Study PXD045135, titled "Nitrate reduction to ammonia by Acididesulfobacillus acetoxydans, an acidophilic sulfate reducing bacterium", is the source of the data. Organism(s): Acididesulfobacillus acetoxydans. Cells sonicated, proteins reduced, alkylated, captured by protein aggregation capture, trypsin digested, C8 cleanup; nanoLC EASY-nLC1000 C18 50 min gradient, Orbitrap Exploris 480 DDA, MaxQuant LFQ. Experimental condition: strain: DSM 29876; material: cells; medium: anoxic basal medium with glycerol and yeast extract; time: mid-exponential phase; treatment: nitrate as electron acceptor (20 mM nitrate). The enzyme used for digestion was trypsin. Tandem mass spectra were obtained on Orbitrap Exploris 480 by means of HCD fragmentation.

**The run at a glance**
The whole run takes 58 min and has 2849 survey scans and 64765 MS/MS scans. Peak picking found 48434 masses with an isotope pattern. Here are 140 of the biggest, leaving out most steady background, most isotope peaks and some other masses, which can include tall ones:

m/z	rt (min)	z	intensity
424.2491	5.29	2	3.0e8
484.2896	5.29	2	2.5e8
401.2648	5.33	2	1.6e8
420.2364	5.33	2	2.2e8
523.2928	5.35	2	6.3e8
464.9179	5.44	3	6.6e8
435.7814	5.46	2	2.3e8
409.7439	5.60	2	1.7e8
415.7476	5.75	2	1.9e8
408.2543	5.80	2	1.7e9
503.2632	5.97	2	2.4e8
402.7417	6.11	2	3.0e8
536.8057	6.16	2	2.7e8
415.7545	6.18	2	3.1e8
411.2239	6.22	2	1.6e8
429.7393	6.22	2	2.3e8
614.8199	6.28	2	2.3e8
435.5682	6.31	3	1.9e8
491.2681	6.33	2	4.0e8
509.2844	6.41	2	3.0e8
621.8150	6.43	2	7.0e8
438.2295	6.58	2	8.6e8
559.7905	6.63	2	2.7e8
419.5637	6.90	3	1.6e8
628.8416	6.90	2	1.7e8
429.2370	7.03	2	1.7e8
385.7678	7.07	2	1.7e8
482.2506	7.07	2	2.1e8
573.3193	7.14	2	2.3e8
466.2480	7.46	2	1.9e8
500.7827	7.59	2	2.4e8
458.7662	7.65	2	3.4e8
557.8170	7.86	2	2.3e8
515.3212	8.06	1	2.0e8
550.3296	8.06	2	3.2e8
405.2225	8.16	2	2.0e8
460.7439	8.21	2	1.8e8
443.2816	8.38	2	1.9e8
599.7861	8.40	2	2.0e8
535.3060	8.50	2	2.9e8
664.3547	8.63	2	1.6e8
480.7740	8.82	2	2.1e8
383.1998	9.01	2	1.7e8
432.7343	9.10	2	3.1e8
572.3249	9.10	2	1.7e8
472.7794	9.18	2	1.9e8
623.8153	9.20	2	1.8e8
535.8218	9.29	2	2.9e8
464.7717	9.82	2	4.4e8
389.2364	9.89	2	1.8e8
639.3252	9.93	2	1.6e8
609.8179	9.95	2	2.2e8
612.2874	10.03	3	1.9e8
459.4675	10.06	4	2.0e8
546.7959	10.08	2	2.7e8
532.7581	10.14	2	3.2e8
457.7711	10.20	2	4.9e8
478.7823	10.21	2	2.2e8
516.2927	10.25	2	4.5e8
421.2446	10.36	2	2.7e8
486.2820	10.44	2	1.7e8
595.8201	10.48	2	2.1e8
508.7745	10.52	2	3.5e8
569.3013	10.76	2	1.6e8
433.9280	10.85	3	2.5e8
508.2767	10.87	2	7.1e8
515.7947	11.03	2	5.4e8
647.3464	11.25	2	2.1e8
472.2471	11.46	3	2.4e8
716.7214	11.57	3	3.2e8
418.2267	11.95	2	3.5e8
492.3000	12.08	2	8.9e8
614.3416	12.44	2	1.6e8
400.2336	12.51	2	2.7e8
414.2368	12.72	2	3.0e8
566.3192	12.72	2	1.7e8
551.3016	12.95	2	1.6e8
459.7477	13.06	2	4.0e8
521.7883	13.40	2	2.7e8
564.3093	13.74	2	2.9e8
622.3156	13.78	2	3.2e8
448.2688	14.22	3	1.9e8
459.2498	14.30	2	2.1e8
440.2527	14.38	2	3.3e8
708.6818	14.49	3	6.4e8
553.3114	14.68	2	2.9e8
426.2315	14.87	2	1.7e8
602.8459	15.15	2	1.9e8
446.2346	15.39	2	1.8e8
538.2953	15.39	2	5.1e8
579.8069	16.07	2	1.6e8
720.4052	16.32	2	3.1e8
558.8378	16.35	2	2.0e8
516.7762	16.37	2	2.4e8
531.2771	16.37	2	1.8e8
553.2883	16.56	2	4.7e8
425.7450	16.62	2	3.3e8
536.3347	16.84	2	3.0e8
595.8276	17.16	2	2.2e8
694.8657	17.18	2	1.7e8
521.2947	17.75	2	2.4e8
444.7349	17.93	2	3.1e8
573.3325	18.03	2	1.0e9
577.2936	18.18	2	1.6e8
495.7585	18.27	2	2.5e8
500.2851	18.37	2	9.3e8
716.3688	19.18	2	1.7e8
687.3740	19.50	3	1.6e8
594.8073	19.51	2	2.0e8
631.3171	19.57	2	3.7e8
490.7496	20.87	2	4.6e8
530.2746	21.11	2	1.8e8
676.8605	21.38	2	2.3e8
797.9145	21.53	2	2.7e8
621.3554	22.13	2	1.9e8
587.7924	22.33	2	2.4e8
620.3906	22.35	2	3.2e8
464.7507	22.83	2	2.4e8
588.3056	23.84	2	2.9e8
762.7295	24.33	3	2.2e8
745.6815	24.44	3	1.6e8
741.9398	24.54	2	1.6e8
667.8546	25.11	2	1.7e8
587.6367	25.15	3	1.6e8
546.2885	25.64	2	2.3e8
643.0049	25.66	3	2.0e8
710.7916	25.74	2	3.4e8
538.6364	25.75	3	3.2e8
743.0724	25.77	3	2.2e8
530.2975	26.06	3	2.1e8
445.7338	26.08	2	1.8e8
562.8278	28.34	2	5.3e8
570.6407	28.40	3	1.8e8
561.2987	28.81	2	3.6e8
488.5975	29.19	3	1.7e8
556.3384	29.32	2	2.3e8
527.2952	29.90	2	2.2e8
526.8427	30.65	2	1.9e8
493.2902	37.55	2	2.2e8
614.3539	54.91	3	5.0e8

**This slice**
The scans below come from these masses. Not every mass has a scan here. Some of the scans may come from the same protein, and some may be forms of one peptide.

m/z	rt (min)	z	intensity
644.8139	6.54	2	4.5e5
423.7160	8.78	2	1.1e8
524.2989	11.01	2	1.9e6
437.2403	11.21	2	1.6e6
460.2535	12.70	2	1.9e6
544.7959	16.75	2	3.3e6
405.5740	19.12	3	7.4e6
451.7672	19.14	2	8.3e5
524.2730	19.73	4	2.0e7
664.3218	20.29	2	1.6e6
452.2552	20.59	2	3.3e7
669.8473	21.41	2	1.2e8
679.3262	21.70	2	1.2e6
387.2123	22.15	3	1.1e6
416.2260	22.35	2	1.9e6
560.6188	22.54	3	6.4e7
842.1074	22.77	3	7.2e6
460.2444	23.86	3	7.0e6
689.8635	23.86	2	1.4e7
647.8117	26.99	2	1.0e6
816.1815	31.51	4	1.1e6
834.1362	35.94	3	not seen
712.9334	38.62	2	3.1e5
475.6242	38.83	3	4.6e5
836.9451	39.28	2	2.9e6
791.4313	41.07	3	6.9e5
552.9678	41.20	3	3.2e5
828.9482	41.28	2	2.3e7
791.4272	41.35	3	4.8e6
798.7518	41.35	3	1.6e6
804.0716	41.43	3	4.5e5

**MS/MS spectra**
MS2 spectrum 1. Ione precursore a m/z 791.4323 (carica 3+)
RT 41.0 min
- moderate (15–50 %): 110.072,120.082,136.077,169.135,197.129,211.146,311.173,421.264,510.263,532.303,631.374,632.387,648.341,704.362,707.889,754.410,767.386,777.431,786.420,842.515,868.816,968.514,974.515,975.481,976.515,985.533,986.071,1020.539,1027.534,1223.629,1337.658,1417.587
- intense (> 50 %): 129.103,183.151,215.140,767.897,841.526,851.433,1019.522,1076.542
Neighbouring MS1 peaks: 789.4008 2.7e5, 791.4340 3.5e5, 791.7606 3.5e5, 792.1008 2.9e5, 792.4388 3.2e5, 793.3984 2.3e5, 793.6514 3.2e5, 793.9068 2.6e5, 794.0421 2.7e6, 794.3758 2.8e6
Possible sequences:
#1 LTSVEVPIPVNFGPAFEGETIR (0.90)
Assignments: 1076.542 = y10 | 1019.522 = y9 | 215.140 = b2 | 851.433 = y7 | 510.263 = y9++ | 120.082 = imm F | 311.173 = internal PVN | 1027.534 = y19-NH3++ | 1337.658 = y12 | 197.129 = b2-H2O | 704.362 = y6 | 767.386 = y14++ | 1223.629 = y11

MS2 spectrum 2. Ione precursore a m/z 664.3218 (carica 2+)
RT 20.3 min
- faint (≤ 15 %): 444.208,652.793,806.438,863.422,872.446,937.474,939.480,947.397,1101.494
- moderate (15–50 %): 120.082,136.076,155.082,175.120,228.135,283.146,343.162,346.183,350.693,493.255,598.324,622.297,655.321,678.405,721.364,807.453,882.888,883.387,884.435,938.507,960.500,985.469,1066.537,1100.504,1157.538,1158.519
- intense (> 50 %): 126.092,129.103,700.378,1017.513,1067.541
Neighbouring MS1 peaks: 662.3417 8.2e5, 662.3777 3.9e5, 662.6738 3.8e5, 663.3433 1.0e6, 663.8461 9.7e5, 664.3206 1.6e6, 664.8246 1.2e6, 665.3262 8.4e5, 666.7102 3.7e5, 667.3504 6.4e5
Possible sequences:
#1 K(ac)GDTYVEFGGGR (0.95)
Assignments: 126.092 = imm K(ac)-NH3 | 721.364 = y7 | 622.297 = y6 | 136.076 = imm Y | 884.435 = y8 | 1157.538 = y11 | 493.255 = y5 | 1100.504 = y10 | 343.162 = b3 | 175.120 = y1 | 120.082 = imm F | 985.469 = y9 | 346.183 = y4 | 228.135 = b2 | 655.321 = parent-H2O++ | 444.208 = b4

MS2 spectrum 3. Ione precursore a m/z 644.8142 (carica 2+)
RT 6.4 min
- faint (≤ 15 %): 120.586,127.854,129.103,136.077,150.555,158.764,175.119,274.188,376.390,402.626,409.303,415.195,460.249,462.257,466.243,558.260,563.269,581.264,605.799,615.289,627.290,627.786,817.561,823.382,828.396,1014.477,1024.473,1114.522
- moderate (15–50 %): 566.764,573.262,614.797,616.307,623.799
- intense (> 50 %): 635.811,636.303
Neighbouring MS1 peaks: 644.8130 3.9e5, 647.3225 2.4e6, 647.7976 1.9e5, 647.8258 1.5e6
Possible sequences:
#1 REEHRDYQR (0.99)
Assignments: 636.303 = parent-NH3++ | 635.811 = parent-H2O++ | 566.764 = y8++ | 466.243 = y3 | 175.119 = y1 | 136.077 = imm Y | 1114.522 = b8 | 823.382 = b6 | 581.264 = y4 | 415.195 = b3

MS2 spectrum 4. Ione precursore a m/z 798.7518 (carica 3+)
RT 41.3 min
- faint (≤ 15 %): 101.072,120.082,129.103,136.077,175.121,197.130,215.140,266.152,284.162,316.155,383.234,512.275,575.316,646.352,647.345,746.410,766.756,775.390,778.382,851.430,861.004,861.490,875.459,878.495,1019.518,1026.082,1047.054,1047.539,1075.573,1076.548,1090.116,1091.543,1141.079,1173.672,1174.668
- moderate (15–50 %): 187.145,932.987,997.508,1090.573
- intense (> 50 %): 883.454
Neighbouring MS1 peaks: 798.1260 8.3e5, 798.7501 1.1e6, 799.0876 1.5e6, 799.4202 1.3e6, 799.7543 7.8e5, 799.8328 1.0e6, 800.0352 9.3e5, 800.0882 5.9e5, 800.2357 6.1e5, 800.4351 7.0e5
Possible sequences: none found

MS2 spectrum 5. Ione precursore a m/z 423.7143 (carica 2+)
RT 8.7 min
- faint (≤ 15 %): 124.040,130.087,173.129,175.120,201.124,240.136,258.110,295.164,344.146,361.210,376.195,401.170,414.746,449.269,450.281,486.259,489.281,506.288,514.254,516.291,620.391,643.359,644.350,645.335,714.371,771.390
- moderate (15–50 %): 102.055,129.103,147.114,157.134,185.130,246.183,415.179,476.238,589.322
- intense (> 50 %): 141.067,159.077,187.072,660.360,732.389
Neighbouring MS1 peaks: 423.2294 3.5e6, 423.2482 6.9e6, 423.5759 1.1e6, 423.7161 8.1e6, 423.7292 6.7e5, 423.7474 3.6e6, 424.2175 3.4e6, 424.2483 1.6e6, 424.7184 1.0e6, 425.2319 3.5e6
Possible sequences:
#1 GEAIDDVK (0.99)
Assignments: 660.360 = y6 | 159.077 = a2 | 187.072 = b2 | 476.238 = y4 | 246.183 = y2 | 157.134 = internal AI-CO | 589.322 = y5 | 185.130 = internal AI | 147.114 = y1 | 129.103 = y1-H2O | 102.055 = imm E | 258.110 = b3 | 361.210 = y3 | 344.146 = internal IDD | 130.087 = y1-NH3 | 771.390 = y7-H2O | 295.164 = y5++

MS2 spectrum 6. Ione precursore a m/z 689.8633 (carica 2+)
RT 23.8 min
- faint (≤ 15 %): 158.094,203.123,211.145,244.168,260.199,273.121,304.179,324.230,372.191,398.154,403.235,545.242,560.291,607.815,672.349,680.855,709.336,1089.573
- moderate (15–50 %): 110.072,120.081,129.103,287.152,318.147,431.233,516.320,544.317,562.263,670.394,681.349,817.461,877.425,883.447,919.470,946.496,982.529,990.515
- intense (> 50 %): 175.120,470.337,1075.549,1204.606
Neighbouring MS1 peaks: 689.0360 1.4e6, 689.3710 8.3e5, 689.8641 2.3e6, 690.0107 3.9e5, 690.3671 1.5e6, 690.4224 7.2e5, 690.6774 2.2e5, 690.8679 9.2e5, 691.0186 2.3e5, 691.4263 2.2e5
Possible sequences:
#1 FREEFPAIVDR (0.99)
Assignments: 175.120 = y1 | 1204.606 = b10 | 1075.549 = y9 | 670.394 = y6 | 817.461 = y7 | 681.349 = parent-NH3++ | 990.515 = b8 | 287.152 = b2-NH3 | 562.263 = b4 | 877.425 = b7 | 120.081 = imm F | 946.496 = y8 | 273.121 = y2-NH3 | 709.336 = b5 | 680.855 = parent-H2O++ | 304.179 = b2 | 1089.573 = b9 | 607.815 = y10-NH3++ | 372.191 = y3-NH3 | 545.242 = b4-NH3 | 158.094 = y1-NH3

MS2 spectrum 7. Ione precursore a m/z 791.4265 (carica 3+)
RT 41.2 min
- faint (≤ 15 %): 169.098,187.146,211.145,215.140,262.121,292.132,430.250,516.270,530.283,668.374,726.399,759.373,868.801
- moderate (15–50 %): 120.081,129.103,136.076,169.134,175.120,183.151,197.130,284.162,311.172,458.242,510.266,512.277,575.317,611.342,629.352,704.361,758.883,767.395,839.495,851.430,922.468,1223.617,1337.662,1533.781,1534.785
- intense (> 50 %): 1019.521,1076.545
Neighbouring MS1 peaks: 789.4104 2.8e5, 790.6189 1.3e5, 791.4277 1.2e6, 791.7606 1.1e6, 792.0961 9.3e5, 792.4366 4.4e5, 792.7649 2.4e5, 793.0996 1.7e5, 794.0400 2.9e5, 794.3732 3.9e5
The same precursor as scan 1 and at about the same time. Recurring here: scan 1's y6, y7, y9, y9++, y10, y11, y12 and y14++.
Possible sequences:
#1 LTSVEVPIPVNFGPAFEGETIR (0.99)
Assignments: 1019.521 = y9 | 1076.545 = y10 | 851.430 = y7 | 575.317 = y5 | 120.081 = imm F | 767.395 = y14++ | 510.266 = y9++ | 704.361 = y6 | 311.172 = internal PVN | 1223.617 = y11 | 1337.662 = y12 | 922.468 = y8 | 197.130 = b2-H2O | 629.352 = b6 | 183.151 = internal PI-CO | 839.495 = b8 | 175.120 = y1 | 758.883 = y14-NH3++ | 1534.785 = y14 isotope | 284.162 = b3-H2O | 1533.781 = y14 | 512.277 = b5-H2O | 611.342 = b6-H2O | 458.242 = internal PVNF | 169.098 = internal PA | 215.140 = b2 | 262.121 = internal NF | 726.399 = b7 | 187.146 = a2 | 211.145 = internal PI | 530.283 = b5

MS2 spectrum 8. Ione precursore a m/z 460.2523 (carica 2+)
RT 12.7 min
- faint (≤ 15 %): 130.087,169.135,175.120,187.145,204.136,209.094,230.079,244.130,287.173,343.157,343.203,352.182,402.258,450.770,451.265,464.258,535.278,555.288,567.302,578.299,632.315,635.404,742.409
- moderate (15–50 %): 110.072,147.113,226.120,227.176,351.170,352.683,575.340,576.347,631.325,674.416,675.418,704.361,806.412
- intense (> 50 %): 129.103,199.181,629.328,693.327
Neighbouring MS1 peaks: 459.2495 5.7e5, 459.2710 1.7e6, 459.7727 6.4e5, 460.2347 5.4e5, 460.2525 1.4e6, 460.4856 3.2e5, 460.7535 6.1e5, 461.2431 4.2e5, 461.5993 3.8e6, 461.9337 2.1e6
Possible sequences:
#1 LIDNLM(ox)GK (0.99)
Assignments: 693.327 = y6 | 199.181 = a2 | 129.103 = y1-H2O | 629.328 = y6-CH4SO | 806.412 = y7 | 147.113 = y1 | 351.170 = y3 | 227.176 = b2 | 578.299 = y5 | 742.409 = y7-CH4SO | 130.087 = y1-NH3 | 287.173 = y3-CH4SO | 464.258 = y4 | 204.136 = y2

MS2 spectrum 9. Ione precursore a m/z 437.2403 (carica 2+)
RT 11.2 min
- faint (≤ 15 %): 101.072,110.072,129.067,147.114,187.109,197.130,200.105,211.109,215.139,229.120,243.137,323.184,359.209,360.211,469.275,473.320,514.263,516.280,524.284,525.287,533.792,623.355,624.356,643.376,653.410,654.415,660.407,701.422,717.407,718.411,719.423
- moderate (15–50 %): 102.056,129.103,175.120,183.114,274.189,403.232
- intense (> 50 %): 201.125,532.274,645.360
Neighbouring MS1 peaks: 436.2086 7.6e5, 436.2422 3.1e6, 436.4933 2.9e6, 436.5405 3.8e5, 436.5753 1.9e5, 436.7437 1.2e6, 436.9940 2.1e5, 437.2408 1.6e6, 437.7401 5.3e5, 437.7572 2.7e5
Possible sequences:
#1 EVIEEVR (0.90)
Assignments: 532.274 = y4 | 645.360 = y5 | 201.125 = a2 | 403.232 = y3 | 274.189 = y2 | 175.120 = y1 | 102.056 = a1 | 514.263 = y4-H2O | 229.120 = b2 | 215.139 = internal IE-CO | 243.137 = internal IE | 211.109 = b2-H2O | 323.184 = y5++

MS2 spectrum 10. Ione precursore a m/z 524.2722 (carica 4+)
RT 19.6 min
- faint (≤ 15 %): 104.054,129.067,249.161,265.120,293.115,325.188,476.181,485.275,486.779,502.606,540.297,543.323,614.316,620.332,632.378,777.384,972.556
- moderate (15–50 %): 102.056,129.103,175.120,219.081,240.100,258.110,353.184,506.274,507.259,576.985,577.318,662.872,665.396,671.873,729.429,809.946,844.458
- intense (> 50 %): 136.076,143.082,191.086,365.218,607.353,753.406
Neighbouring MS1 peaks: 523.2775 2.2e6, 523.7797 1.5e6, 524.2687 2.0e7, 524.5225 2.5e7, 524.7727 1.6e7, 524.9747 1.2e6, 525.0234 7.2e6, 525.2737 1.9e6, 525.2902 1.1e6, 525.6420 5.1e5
Possible sequences:
#1 SMEQIYEGAIKDPAKQGTK (0.99)
Assignments: 191.086 = a2 | 753.406 = y14++ | 607.353 = y12++ | 365.218 = y7++ | 136.076 = imm Y | 671.873 = y13++ | 729.429 = y7 | 129.103 = y1-H2O | 809.946 = y15++ | 219.081 = b2 | 240.100 = internal EQ-H2O | 258.110 = internal EQ | 844.458 = y8 | 662.872 = y13-H2O++ | 102.056 = imm E | 129.067 = internal GA | 972.556 = y9 | 543.323 = y10++ | 486.779 = y9++ | 502.606 = y14+++ | 476.181 = b4 | 632.378 = y6 | 293.115 = internal YE | 540.297 = y15+++ | 104.054 = imm M | 265.120 = internal YE-CO

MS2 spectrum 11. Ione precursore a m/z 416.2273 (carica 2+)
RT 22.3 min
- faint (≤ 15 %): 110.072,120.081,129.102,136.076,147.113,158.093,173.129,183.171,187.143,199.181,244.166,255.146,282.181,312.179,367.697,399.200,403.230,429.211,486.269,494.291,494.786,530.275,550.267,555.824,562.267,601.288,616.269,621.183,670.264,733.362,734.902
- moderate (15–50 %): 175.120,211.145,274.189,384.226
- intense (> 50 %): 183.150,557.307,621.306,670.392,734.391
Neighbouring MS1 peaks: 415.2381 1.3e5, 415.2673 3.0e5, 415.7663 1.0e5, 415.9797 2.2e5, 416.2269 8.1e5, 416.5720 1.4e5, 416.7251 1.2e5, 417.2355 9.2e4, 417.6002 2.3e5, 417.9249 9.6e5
Possible sequences:
#1 PLAM(ox)EVR (0.99)
Assignments: 183.150 = a2 | 557.307 = y5-CH4SO | 621.306 = y5 | 670.392 = y6-CH4SO | 734.391 = y6 | 211.145 = b2 | 274.189 = y2 | 175.120 = y1 | 384.226 = parent-CH4SO++ | 550.267 = y4 | 486.269 = y4-CH4SO | 403.230 = y3 | 367.697 = y6++ | 282.181 = b3 | 429.211 = b4 | 158.093 = y1-NH3

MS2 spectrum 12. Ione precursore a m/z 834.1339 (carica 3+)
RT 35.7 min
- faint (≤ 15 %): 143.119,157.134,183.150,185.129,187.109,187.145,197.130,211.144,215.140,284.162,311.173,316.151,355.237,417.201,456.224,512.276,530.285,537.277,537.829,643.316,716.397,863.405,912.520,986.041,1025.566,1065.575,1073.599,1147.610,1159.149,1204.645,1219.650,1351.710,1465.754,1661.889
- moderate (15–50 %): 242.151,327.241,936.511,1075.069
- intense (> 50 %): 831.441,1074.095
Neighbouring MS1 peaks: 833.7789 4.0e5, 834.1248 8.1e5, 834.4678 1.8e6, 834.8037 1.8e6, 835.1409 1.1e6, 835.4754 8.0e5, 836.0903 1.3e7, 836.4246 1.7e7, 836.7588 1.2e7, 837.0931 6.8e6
Compared with scan 1, the neutral mass is about 128.10 Da heavier. The peaks in common include that scan's b2. Shifted by that mass, divided by the ion's charge: that scan's y9 to 1147.610 (y10 here), y10 to 1204.645 (y11 here), y11 to 1351.710 (y12 here), y12 to 1465.754 (y13 here), y14++ to 831.441 (y15++ here).
Possible sequences:
#1 LTSVEVPIPVNFGPAFEGETIRK (0.90)
Assignments: 831.441 = y15++ | 936.511 = y17++ | 1204.645 = y11 | 284.162 = b3-H2O | 1147.610 = y10 | 1661.889 = y15 | 316.151 = internal SVE | 986.041 = y18++ | 197.130 = b2-H2O | 311.173 = internal PVN | 187.145 = a2 | 417.201 = internal TSVE | 530.285 = b5 | 1351.710 = y12 | 215.140 = b2 | 512.276 = b5-H2O | 1465.754 = y13
Probably mixed in: ALGIPPEIRVPALTPLGYPNQER [z=3] - 185.129 = b2 | 242.151 = b3 | 355.237 = b4 | 643.316 = y5 | 863.405 = y7

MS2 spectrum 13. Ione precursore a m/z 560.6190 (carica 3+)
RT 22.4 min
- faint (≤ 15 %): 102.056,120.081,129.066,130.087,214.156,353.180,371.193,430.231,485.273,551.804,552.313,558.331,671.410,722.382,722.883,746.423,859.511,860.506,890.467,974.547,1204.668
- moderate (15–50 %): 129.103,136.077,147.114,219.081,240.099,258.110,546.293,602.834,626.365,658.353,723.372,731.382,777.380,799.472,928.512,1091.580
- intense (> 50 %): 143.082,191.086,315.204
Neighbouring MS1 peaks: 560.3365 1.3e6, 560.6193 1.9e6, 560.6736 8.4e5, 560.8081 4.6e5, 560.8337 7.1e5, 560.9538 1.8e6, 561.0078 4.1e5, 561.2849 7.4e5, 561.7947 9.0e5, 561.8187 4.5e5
Compared with scan 10, this peptide measures about 414.22 Da lighter. Recurring here: scan 10's b2. Moved by the same mass, divided by the ion's charge: that scan's y7 to 315.204 (y3 here), y8 to 430.231 (y4 here), y9 to 558.331 (y5 here), y14++ to 546.293 (y10++ here), y15++ to 602.834 (y11++ here).
Possible sequences:
#1 SMEQIYEGAIKDPAK (0.99)
Assignments: 191.086 = a2 | 315.204 = y3 | 129.103 = y1-H2O | 799.472 = y8 | 1091.580 = y10 | 219.081 = b2 | 258.110 = internal EQ | 147.114 = y1 | 546.293 = y10++ | 136.077 = imm Y | 928.512 = y9 | 240.099 = internal EQ-H2O | 658.353 = y12-NH3++ | 602.834 = y11++ | 731.382 = y13++ | 558.331 = y5 | 430.231 = y4 | 130.087 = y1-NH3 | 722.883 = y13-NH3++ | 129.066 = internal GA | 1204.668 = y11 | 371.193 = internal EQI | 671.410 = y6 | 722.382 = y13-H2O++ | 102.056 = imm E

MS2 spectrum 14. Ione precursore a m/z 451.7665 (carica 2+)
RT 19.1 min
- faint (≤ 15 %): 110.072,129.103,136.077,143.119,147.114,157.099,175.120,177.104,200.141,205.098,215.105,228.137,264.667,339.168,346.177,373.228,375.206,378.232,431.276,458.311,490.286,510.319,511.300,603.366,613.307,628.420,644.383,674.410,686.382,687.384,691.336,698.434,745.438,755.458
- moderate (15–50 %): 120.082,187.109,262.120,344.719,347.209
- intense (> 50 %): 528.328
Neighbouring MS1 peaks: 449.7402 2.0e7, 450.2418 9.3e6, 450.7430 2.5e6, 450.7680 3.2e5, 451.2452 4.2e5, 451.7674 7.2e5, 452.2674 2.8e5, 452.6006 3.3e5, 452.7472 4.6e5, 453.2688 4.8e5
Possible sequences:
#1 FGGIPAGKR (0.99)
Assignments: 528.328 = y5 | 262.120 = b3 | 347.209 = a4 | 120.082 = imm F | 264.667 = y5++ | 755.458 = y8 | 175.120 = y1 | 698.434 = y7 | 205.098 = b2 | 177.104 = a2 | 511.300 = y5-NH3 | 431.276 = y4 | 378.232 = y8++ | 228.137 = internal GGI | 375.206 = b4

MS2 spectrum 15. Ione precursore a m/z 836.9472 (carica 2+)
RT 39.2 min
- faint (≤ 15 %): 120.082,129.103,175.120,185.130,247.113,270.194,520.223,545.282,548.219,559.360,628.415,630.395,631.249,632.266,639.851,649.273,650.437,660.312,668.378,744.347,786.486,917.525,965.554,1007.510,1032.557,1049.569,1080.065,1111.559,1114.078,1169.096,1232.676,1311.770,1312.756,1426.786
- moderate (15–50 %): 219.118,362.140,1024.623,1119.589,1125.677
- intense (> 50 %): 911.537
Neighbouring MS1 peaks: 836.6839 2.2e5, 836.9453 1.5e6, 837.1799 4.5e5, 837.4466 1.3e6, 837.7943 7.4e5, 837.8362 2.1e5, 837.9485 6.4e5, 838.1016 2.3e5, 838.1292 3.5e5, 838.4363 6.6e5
Possible sequences:
#1 M(ox)VDWTIPGEAVILGR (0.99)
Assignments: 911.537 = y9 | 362.140 = b3 | 1125.677 = y11 | 219.118 = a2 | 1024.623 = y10 | 247.113 = b2 | 631.249 = b5-H2O | 1426.786 = y13 | 1311.770 = y12 | 175.120 = y1 | 744.347 = b6-H2O | 548.219 = b4 | 649.273 = b5 | 520.223 = a4 | 628.415 = y6
Probably mixed in: RLPGLLSGGNQNALSDMGVAALSLR [z=3] - 270.194 = b2 | 559.360 = y5 | 630.395 = y6 | 650.437 = b6 | 786.486 = y8 | 917.525 = y9 | 965.554 = b10 | 1032.557 = y10 | 1119.589 = y11 | 1232.676 = y12

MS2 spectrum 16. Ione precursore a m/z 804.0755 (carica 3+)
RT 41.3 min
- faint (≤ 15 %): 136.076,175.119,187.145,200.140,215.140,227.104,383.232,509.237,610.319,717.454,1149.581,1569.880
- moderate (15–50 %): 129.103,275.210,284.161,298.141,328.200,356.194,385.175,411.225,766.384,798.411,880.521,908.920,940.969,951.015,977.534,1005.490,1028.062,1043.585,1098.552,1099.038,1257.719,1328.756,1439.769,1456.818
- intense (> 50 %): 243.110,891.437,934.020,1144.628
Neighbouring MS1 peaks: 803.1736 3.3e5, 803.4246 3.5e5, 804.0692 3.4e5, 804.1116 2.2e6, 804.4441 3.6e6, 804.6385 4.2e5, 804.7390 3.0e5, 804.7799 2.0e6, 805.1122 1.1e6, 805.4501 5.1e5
Possible sequences:
#1 LTSVEVPIPVNFGPAFEGETIR, carrying a calcium ion in place of two protons (+37.947 Da) at an undetermined site (0.40)
Assignments: 891.437 = y16++ | 1098.552 = y20++ | 1005.490 = y18++ | 940.969 = y17++ | 766.384 = y21+++ | 284.161 = b3-H2O | 187.145 = a2 | 383.232 = b4-H2O | 175.119 = y1 | 215.140 = b2

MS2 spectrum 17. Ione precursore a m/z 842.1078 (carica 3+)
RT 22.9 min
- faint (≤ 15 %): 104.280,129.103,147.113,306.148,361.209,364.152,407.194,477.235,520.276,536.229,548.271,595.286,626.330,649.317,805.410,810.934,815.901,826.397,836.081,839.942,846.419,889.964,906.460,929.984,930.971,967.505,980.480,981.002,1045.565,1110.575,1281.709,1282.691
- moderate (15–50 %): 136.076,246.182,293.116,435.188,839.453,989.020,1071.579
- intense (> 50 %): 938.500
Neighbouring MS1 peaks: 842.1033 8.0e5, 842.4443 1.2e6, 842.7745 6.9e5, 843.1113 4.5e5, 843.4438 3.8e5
Against scan 5, the neutral mass is about 1677.89 Da heavier. The peaks in common include scan 5's y1, y2 and y3.
Possible sequences:
#1 AAYEITPTGPNQPIPKGEAIDDVK (0.99)
Assignments: 938.500 = y18++ | 989.020 = y19++ | 136.076 = imm Y | 435.188 = b4 | 1071.579 = y10 | 839.453 = y16++ | 293.116 = internal YE | 246.182 = y2 | 1281.709 = y12 | 306.148 = b3 | 1045.565 = y20++ | 929.984 = y18-NH3++ | 839.942 = b16++ | 407.194 = a4 | 520.276 = a5 | 129.103 = y1-H2O | 810.934 = y15++ | 889.964 = y17++ | 649.317 = b6 | 364.152 = internal AYE | 595.286 = internal PTGPNQ | 361.209 = y3 | 548.271 = b5 | 147.113 = y1 | 477.235 = internal AYEI | 846.419 = y8

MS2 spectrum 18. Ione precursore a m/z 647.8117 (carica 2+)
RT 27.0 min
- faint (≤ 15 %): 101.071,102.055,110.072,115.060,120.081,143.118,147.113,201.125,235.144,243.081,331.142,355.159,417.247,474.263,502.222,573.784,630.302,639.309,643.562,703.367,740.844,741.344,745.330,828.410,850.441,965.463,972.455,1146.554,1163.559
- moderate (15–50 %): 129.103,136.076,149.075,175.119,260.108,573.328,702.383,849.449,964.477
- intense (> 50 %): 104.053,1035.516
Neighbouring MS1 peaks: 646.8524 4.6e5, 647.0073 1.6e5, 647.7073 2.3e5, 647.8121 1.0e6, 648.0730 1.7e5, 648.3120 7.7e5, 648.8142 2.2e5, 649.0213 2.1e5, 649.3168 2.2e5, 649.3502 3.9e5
Possible sequences:
#1 MQADFEGVLER (0.99)
Assignments: 1035.516 = y9 | 104.053 = imm M | 260.108 = b2 | 964.477 = y8 | 849.449 = y7 | 573.328 = y5 | 702.383 = y6 | 175.119 = y1 | 1146.554 = y10-NH3 | 243.081 = b2-NH3 | 120.081 = imm F | 417.247 = y3 | 331.142 = b3 | 1163.559 = y10 | 102.055 = imm E | 101.071 = imm Q | 573.784 = y10-NH3++

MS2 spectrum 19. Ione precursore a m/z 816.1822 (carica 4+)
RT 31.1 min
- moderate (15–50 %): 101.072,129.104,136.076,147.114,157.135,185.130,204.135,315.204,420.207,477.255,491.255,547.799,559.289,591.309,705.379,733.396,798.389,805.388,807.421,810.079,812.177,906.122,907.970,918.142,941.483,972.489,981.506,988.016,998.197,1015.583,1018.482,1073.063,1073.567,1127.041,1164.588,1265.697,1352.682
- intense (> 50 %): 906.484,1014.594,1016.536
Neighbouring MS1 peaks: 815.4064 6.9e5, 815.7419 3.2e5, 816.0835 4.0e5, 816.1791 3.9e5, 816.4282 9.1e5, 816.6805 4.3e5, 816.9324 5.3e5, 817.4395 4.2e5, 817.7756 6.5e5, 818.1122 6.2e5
Possible sequences:
#1 AIKEYGAQQQIGYPDTAYHLPVITALSGEK (0.90)
Assignments: 906.484 = y17++ | 1016.536 = y19++ | 1014.594 = y10 | 129.104 = y1-H2O | 136.076 = imm Y | 1073.567 = y20++ isotope | 157.135 = a2 | 972.489 = b9-NH3 | 559.289 = b10++ | 101.072 = imm Q | 988.016 = y18++ | 1073.063 = y20++ | 733.396 = b7 | 420.207 = y4 | 705.379 = y7 | 1164.588 = b21-NH3++ | 185.130 = b2 | 147.114 = y1

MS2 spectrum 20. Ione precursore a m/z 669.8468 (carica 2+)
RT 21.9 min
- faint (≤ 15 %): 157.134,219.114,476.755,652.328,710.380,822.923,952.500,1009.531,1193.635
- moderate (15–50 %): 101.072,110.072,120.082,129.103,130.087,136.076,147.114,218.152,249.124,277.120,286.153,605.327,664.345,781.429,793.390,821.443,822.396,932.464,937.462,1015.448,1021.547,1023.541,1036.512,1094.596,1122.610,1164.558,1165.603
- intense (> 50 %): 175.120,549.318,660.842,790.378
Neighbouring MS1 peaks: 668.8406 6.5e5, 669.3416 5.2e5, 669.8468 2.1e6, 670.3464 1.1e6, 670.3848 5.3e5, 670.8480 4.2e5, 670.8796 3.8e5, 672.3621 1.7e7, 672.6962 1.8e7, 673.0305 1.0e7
Possible sequences:
#1 EFLREDFVQR (0.99)
Assignments: 660.842 = parent-H2O++ | 549.318 = y4 | 790.378 = b6 | 175.120 = y1 | 605.327 = y9++ | 1036.512 = b8 | 932.464 = y7-NH3 | 120.082 = imm F | 664.345 = y5 | 793.390 = y6 | 286.153 = y2-NH3 | 101.072 = imm Q | 277.120 = b2 | 249.124 = a2
Probably mixed in: RPVPEELMAVAK [z=2] - 147.114 = y1 | 218.152 = y2 | 952.500 = b8 | 1023.541 = b9 | 1122.610 = b10 | 1193.635 = b11

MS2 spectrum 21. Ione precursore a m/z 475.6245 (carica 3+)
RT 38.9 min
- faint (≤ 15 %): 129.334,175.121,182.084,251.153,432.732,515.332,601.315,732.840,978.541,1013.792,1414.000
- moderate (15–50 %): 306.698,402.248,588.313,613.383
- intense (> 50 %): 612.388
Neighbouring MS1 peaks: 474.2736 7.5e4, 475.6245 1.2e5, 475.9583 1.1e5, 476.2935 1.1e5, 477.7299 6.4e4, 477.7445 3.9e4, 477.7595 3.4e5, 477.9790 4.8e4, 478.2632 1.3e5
Possible sequences:
#1 VTTLGELVPILNR (0.90)
Assignments: 612.388 = y5 | 306.698 = y5++ | 402.248 = y3 | 175.121 = y1 | 515.332 = y4 | 601.315 = b6

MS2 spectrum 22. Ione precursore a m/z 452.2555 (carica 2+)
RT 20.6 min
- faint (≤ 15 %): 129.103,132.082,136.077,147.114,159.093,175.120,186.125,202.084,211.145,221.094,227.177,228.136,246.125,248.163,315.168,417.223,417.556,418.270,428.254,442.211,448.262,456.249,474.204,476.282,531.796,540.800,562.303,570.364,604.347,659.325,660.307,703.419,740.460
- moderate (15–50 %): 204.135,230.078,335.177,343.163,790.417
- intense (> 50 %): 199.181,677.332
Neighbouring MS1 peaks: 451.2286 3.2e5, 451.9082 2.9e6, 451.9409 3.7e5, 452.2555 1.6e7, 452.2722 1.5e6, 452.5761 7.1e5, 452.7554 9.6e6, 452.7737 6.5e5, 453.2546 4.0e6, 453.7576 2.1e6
Against scan 8, the neutral mass is about 15.99 Da lighter. Shared peaks include scan 8's b2, y1 and y2. Shifted by that mass: scan 8's y3 to 335.177, y4 to 448.262, y5 to 562.303, y6 to 677.332, y7 to 790.417.
Possible sequences:
#1 LIDNLMGK (0.99)
Assignments: 677.332 = y6 | 199.181 = a2 | 790.417 = y7 | 343.163 = internal IDN | 335.177 = y3 | 204.135 = y2 | 230.078 = internal DN | 562.303 = y5 | 227.177 = b2 | 448.262 = y4 | 202.084 = internal DN-CO | 660.307 = y6-NH3 | 474.204 = internal DNLM | 129.103 = y1-H2O | 147.114 = y1 | 456.249 = b4 | 186.125 = y2-H2O | 659.325 = y6-H2O | 428.254 = a4 | 228.136 = internal NL

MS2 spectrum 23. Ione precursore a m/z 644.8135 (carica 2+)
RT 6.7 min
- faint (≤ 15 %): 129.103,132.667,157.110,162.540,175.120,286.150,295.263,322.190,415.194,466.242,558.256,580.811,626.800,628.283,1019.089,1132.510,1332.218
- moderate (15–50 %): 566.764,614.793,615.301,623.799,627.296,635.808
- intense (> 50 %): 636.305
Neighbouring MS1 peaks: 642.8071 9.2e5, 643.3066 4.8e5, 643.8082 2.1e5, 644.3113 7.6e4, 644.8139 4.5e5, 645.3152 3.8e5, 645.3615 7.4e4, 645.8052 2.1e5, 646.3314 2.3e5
Same precursor as scan 3 and at about the same time. Shared peaks include scan 3's b3, y1, y3 and y8++.
Possible sequences:
#1 REEHRDYQR (0.99)
Assignments: 636.305 = parent-NH3++ | 635.808 = parent-H2O++ | 566.764 = y8++ | 466.242 = y3 | 558.256 = y8-NH3++ | 175.120 = y1 | 415.194 = b3 | 157.110 = y1-H2O | 286.150 = b2 | 1132.510 = y8

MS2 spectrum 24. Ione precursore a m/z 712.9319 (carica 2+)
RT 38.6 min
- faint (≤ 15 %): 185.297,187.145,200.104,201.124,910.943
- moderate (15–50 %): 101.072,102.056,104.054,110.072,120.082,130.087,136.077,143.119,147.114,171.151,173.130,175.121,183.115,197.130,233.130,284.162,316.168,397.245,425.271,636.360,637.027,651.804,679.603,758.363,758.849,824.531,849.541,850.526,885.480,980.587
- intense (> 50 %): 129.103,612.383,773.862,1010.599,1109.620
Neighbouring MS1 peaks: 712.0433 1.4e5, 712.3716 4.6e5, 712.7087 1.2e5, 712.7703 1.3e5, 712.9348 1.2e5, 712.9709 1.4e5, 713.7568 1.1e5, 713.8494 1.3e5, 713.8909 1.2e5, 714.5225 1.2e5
Possible sequences:
#1 VTTLGELVPILNR (0.90)
Assignments: 1010.599 = y9 | 612.383 = y5 | 175.121 = y1 | 102.056 = imm E | 183.115 = b2-H2O | 284.162 = b3-H2O | 824.531 = y7 | 397.245 = b4-H2O | 173.130 = a2 | 201.124 = b2

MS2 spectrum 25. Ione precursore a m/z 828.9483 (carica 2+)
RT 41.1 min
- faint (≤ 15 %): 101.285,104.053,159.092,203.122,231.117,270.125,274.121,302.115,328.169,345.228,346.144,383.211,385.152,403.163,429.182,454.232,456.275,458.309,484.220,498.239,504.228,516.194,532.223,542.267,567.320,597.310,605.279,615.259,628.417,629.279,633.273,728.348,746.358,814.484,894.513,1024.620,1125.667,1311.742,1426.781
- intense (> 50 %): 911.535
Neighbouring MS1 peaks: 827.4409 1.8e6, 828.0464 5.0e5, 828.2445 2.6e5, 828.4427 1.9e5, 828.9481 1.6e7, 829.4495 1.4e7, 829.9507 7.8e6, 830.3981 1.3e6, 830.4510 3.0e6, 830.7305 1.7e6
Against scan 15, this peptide measures about 16.00 Da lighter. Shared peaks include scan 15's y6, y9, y10, y11, y12 and y13. Moved by the same mass: scan 15's b2 to 231.117, b3 to 346.144, b4 to 532.223, b5 to 633.273.
Possible sequences:
#1 MVDWTIPGEAVILGR (0.99)
Assignments: 911.535 = y9 | 1125.667 = y11 | 1024.620 = y10 | 346.144 = b3 | 615.259 = b5-H2O | 203.122 = a2 | 385.152 = internal DWT-H2O | 1426.781 = y13 | 633.273 = b5 | 504.228 = a4 | 728.348 = b6-H2O | 159.092 = imm W | 231.117 = b2 | 814.484 = y8 | 403.163 = internal DWT | 1311.742 = y12 | 104.053 = imm M | 628.417 = y6 | 302.115 = internal DW | 274.121 = internal DW-CO | 456.275 = y9++ | 532.223 = b4 | 458.309 = y4 | 345.228 = y3 | 454.232 = internal PGEAV | 894.513 = y9-NH3 | 746.358 = b6 | 567.320 = internal PGEAVI | 605.279 = a5

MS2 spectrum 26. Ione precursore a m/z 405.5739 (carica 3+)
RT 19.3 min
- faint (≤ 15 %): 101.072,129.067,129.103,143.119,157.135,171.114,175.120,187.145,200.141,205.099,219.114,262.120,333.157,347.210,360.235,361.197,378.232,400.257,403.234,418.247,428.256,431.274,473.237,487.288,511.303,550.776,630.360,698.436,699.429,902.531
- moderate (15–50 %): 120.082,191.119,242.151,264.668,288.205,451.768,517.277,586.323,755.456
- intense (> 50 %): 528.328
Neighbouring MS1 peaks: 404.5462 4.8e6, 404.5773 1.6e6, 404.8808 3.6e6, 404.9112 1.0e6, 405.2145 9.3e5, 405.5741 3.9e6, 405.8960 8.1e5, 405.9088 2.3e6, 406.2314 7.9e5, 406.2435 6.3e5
Relative to scan 14, this peptide measures about 312.18 Da heavier. The two peak together, so the shorter may have broken off the longer in the ion source. Shared peaks include scan 14's y1, y4, y5, y5++, y7, y8 and y8++. Moved by the same mass: scan 14's b2 to 517.277 (b6 here).
Possible sequences:
#1 AGLAFGGIPAGKR (0.99)
Assignments: 528.328 = y5 | 755.456 = y8 | 264.668 = y5++ | 517.277 = b6 | 120.082 = imm F | 242.151 = b3 | 451.768 = y9++ | 191.119 = internal AF-CO | 262.120 = internal FGG | 175.120 = y1 | 378.232 = y8++ | 143.119 = internal GL-CO | 431.274 = y4 | 698.436 = y7 | 487.288 = y10++ | 902.531 = y9 | 171.114 = internal GL | 333.157 = internal AFGG | 129.067 = b2 | 219.114 = internal AF | 360.235 = y3 | 511.303 = y5-NH3 | 205.099 = internal FG | 101.072 = a2
Probably mixed in: SAKADILNDIR [z=3] - 288.205 = y2 | 403.234 = y3 | 473.237 = b5 | 586.323 = b6 | 630.360 = y5

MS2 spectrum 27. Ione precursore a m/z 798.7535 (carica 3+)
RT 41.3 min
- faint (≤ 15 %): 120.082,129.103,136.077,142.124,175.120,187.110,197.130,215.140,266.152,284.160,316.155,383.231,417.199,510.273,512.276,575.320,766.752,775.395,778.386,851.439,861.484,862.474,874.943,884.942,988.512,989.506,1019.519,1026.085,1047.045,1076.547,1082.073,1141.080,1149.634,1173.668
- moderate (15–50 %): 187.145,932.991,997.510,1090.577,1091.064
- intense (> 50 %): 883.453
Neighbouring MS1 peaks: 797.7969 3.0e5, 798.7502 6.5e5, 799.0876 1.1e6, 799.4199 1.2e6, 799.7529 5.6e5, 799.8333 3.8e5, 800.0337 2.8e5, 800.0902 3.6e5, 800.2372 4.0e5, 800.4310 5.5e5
Possible sequences: unidentified

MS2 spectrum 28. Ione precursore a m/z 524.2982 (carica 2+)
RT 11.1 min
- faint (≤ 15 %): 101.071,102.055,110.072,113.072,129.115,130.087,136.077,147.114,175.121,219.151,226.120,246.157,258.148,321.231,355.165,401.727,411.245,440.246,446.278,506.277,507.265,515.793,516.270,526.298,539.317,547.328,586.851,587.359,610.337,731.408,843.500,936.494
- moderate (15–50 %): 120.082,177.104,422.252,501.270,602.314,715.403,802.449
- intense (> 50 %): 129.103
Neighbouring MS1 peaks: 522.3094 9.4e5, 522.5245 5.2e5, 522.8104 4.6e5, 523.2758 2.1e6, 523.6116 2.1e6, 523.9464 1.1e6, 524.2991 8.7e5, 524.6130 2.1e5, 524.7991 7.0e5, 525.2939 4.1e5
Possible sequences:
#1 GFKLTPQEK (0.99)
Assignments: 129.103 = y1-H2O | 501.270 = y4 | 715.403 = y6 | 602.314 = y5 | 177.104 = a2 | 120.082 = imm F | 422.252 = y7++ | 147.114 = y1 | 843.500 = y7 | 446.278 = b4 | 130.087 = y1-NH3 | 226.120 = internal PQ | 355.165 = internal PQE | 101.071 = imm Q | 547.328 = b5 | 258.148 = y2-H2O | 102.055 = imm E

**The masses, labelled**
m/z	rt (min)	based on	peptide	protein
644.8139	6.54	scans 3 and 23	REEHRDYQR	CO-methylating acetyl-CoA synthase (A0A8S0WGF2)
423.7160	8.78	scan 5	GEAIDDVK	CO-methylating acetyl-CoA synthase (A0A8S0WGF2)
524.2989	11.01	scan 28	GFKLTPQEK	pyrE
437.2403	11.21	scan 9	EVIEEVR	pyrE
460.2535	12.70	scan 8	LIDNLM(ox)GK	CO-methylating acetyl-CoA synthase (A0A8S0WGF2)
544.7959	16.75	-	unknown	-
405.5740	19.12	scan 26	AGLAFGGIPAGKR	CO-methylating acetyl-CoA synthase (A0A8S0WGF2)
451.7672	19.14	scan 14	FGGIPAGKR	CO-methylating acetyl-CoA synthase (A0A8S0WGF2)
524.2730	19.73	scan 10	SMEQIYEGAIKDPAKQGTK	CO-methylating acetyl-CoA synthase (A0A8S0WGF2)
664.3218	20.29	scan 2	K(ac)GDTYVEFGGGR	CO-methylating acetyl-CoA synthase (A0A8S0WGF2)
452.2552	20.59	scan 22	LIDNLMGK	CO-methylating acetyl-CoA synthase (A0A8S0WGF2)
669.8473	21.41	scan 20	EFLREDFVQR	CO-methylating acetyl-CoA synthase (A0A8S0WGF2)
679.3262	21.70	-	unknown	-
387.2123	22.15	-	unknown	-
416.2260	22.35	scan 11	PLAM(ox)EVR	CO-methylating acetyl-CoA synthase (A0A8S0WGF2)
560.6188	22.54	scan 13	SMEQIYEGAIKDPAK	CO-methylating acetyl-CoA synthase (A0A8S0WGF2)
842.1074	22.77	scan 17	AAYEITPTGPNQPIPKGEAIDDVK	CO-methylating acetyl-CoA synthase (A0A8S0WGF2)
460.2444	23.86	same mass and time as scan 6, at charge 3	FREEFPAIVDR	CO-methylating acetyl-CoA synthase (A0A8S0WGF2)
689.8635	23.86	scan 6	FREEFPAIVDR	CO-methylating acetyl-CoA synthase (A0A8S0WGF2)
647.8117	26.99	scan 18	MQADFEGVLER	CO-methylating acetyl-CoA synthase (A0A8S0WGF2)
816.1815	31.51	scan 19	AIKEYGAQQQIGYPDTAYHLPVITALSGEK	CO-methylating acetyl-CoA synthase (A0A8S0WGF2)
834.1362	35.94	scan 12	LTSVEVPIPVNFGPAFEGETIRK	CO-methylating acetyl-CoA synthase (A0A8S0WGF2)
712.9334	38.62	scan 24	VTTLGELVPILNR	CO-methylating acetyl-CoA synthase (A0A8S0WGF2)
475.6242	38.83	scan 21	VTTLGELVPILNR	CO-methylating acetyl-CoA synthase (A0A8S0WGF2)
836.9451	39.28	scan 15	M(ox)VDWTIPGEAVILGR	CO-methylating acetyl-CoA synthase (A0A8S0WGF2)
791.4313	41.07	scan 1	LTSVEVPIPVNFGPAFEGETIR	CO-methylating acetyl-CoA synthase (A0A8S0WGF2)
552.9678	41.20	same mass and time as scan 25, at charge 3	MVDWTIPGEAVILGR	CO-methylating acetyl-CoA synthase (A0A8S0WGF2)
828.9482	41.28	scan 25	MVDWTIPGEAVILGR	CO-methylating acetyl-CoA synthase (A0A8S0WGF2)
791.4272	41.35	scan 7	LTSVEVPIPVNFGPAFEGETIR	CO-methylating acetyl-CoA synthase (A0A8S0WGF2)
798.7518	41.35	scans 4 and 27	unknown	-
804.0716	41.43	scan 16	LTSVEVPIPVNFGPAFEGETIR with a calcium ion in place of two protons (+37.947 Da); the site is not settled (only a guess)	CO-methylating acetyl-CoA synthase (A0A8S0WGF2), if the peptide is right

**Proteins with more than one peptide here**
- Scans 1, 2, 3, 5, 6, 7, 8, 10, 11, 12, 13, 14, 15, 17, 18, 19, 20, 21, 22, 23, 24, 25 and 26: 18 peptides of CO-methylating acetyl-CoA synthase (DEACI_1304, A0A8S0WGF2). These scans cover residues 2-20, 43-85, 145-159, 169-176, 222-242, 300-306, 310-343, 392-402, 449-459, 535-558 and 673-682 of its 726 residues. Scan 16 may belong here too.
- Scans 9 and 28: 2 peptides of Orotate phosphoribosyltransferase (pyrE, A0A8S0X0Y9). These scans cover residues 100-108 and 124-130 of its 190 residues.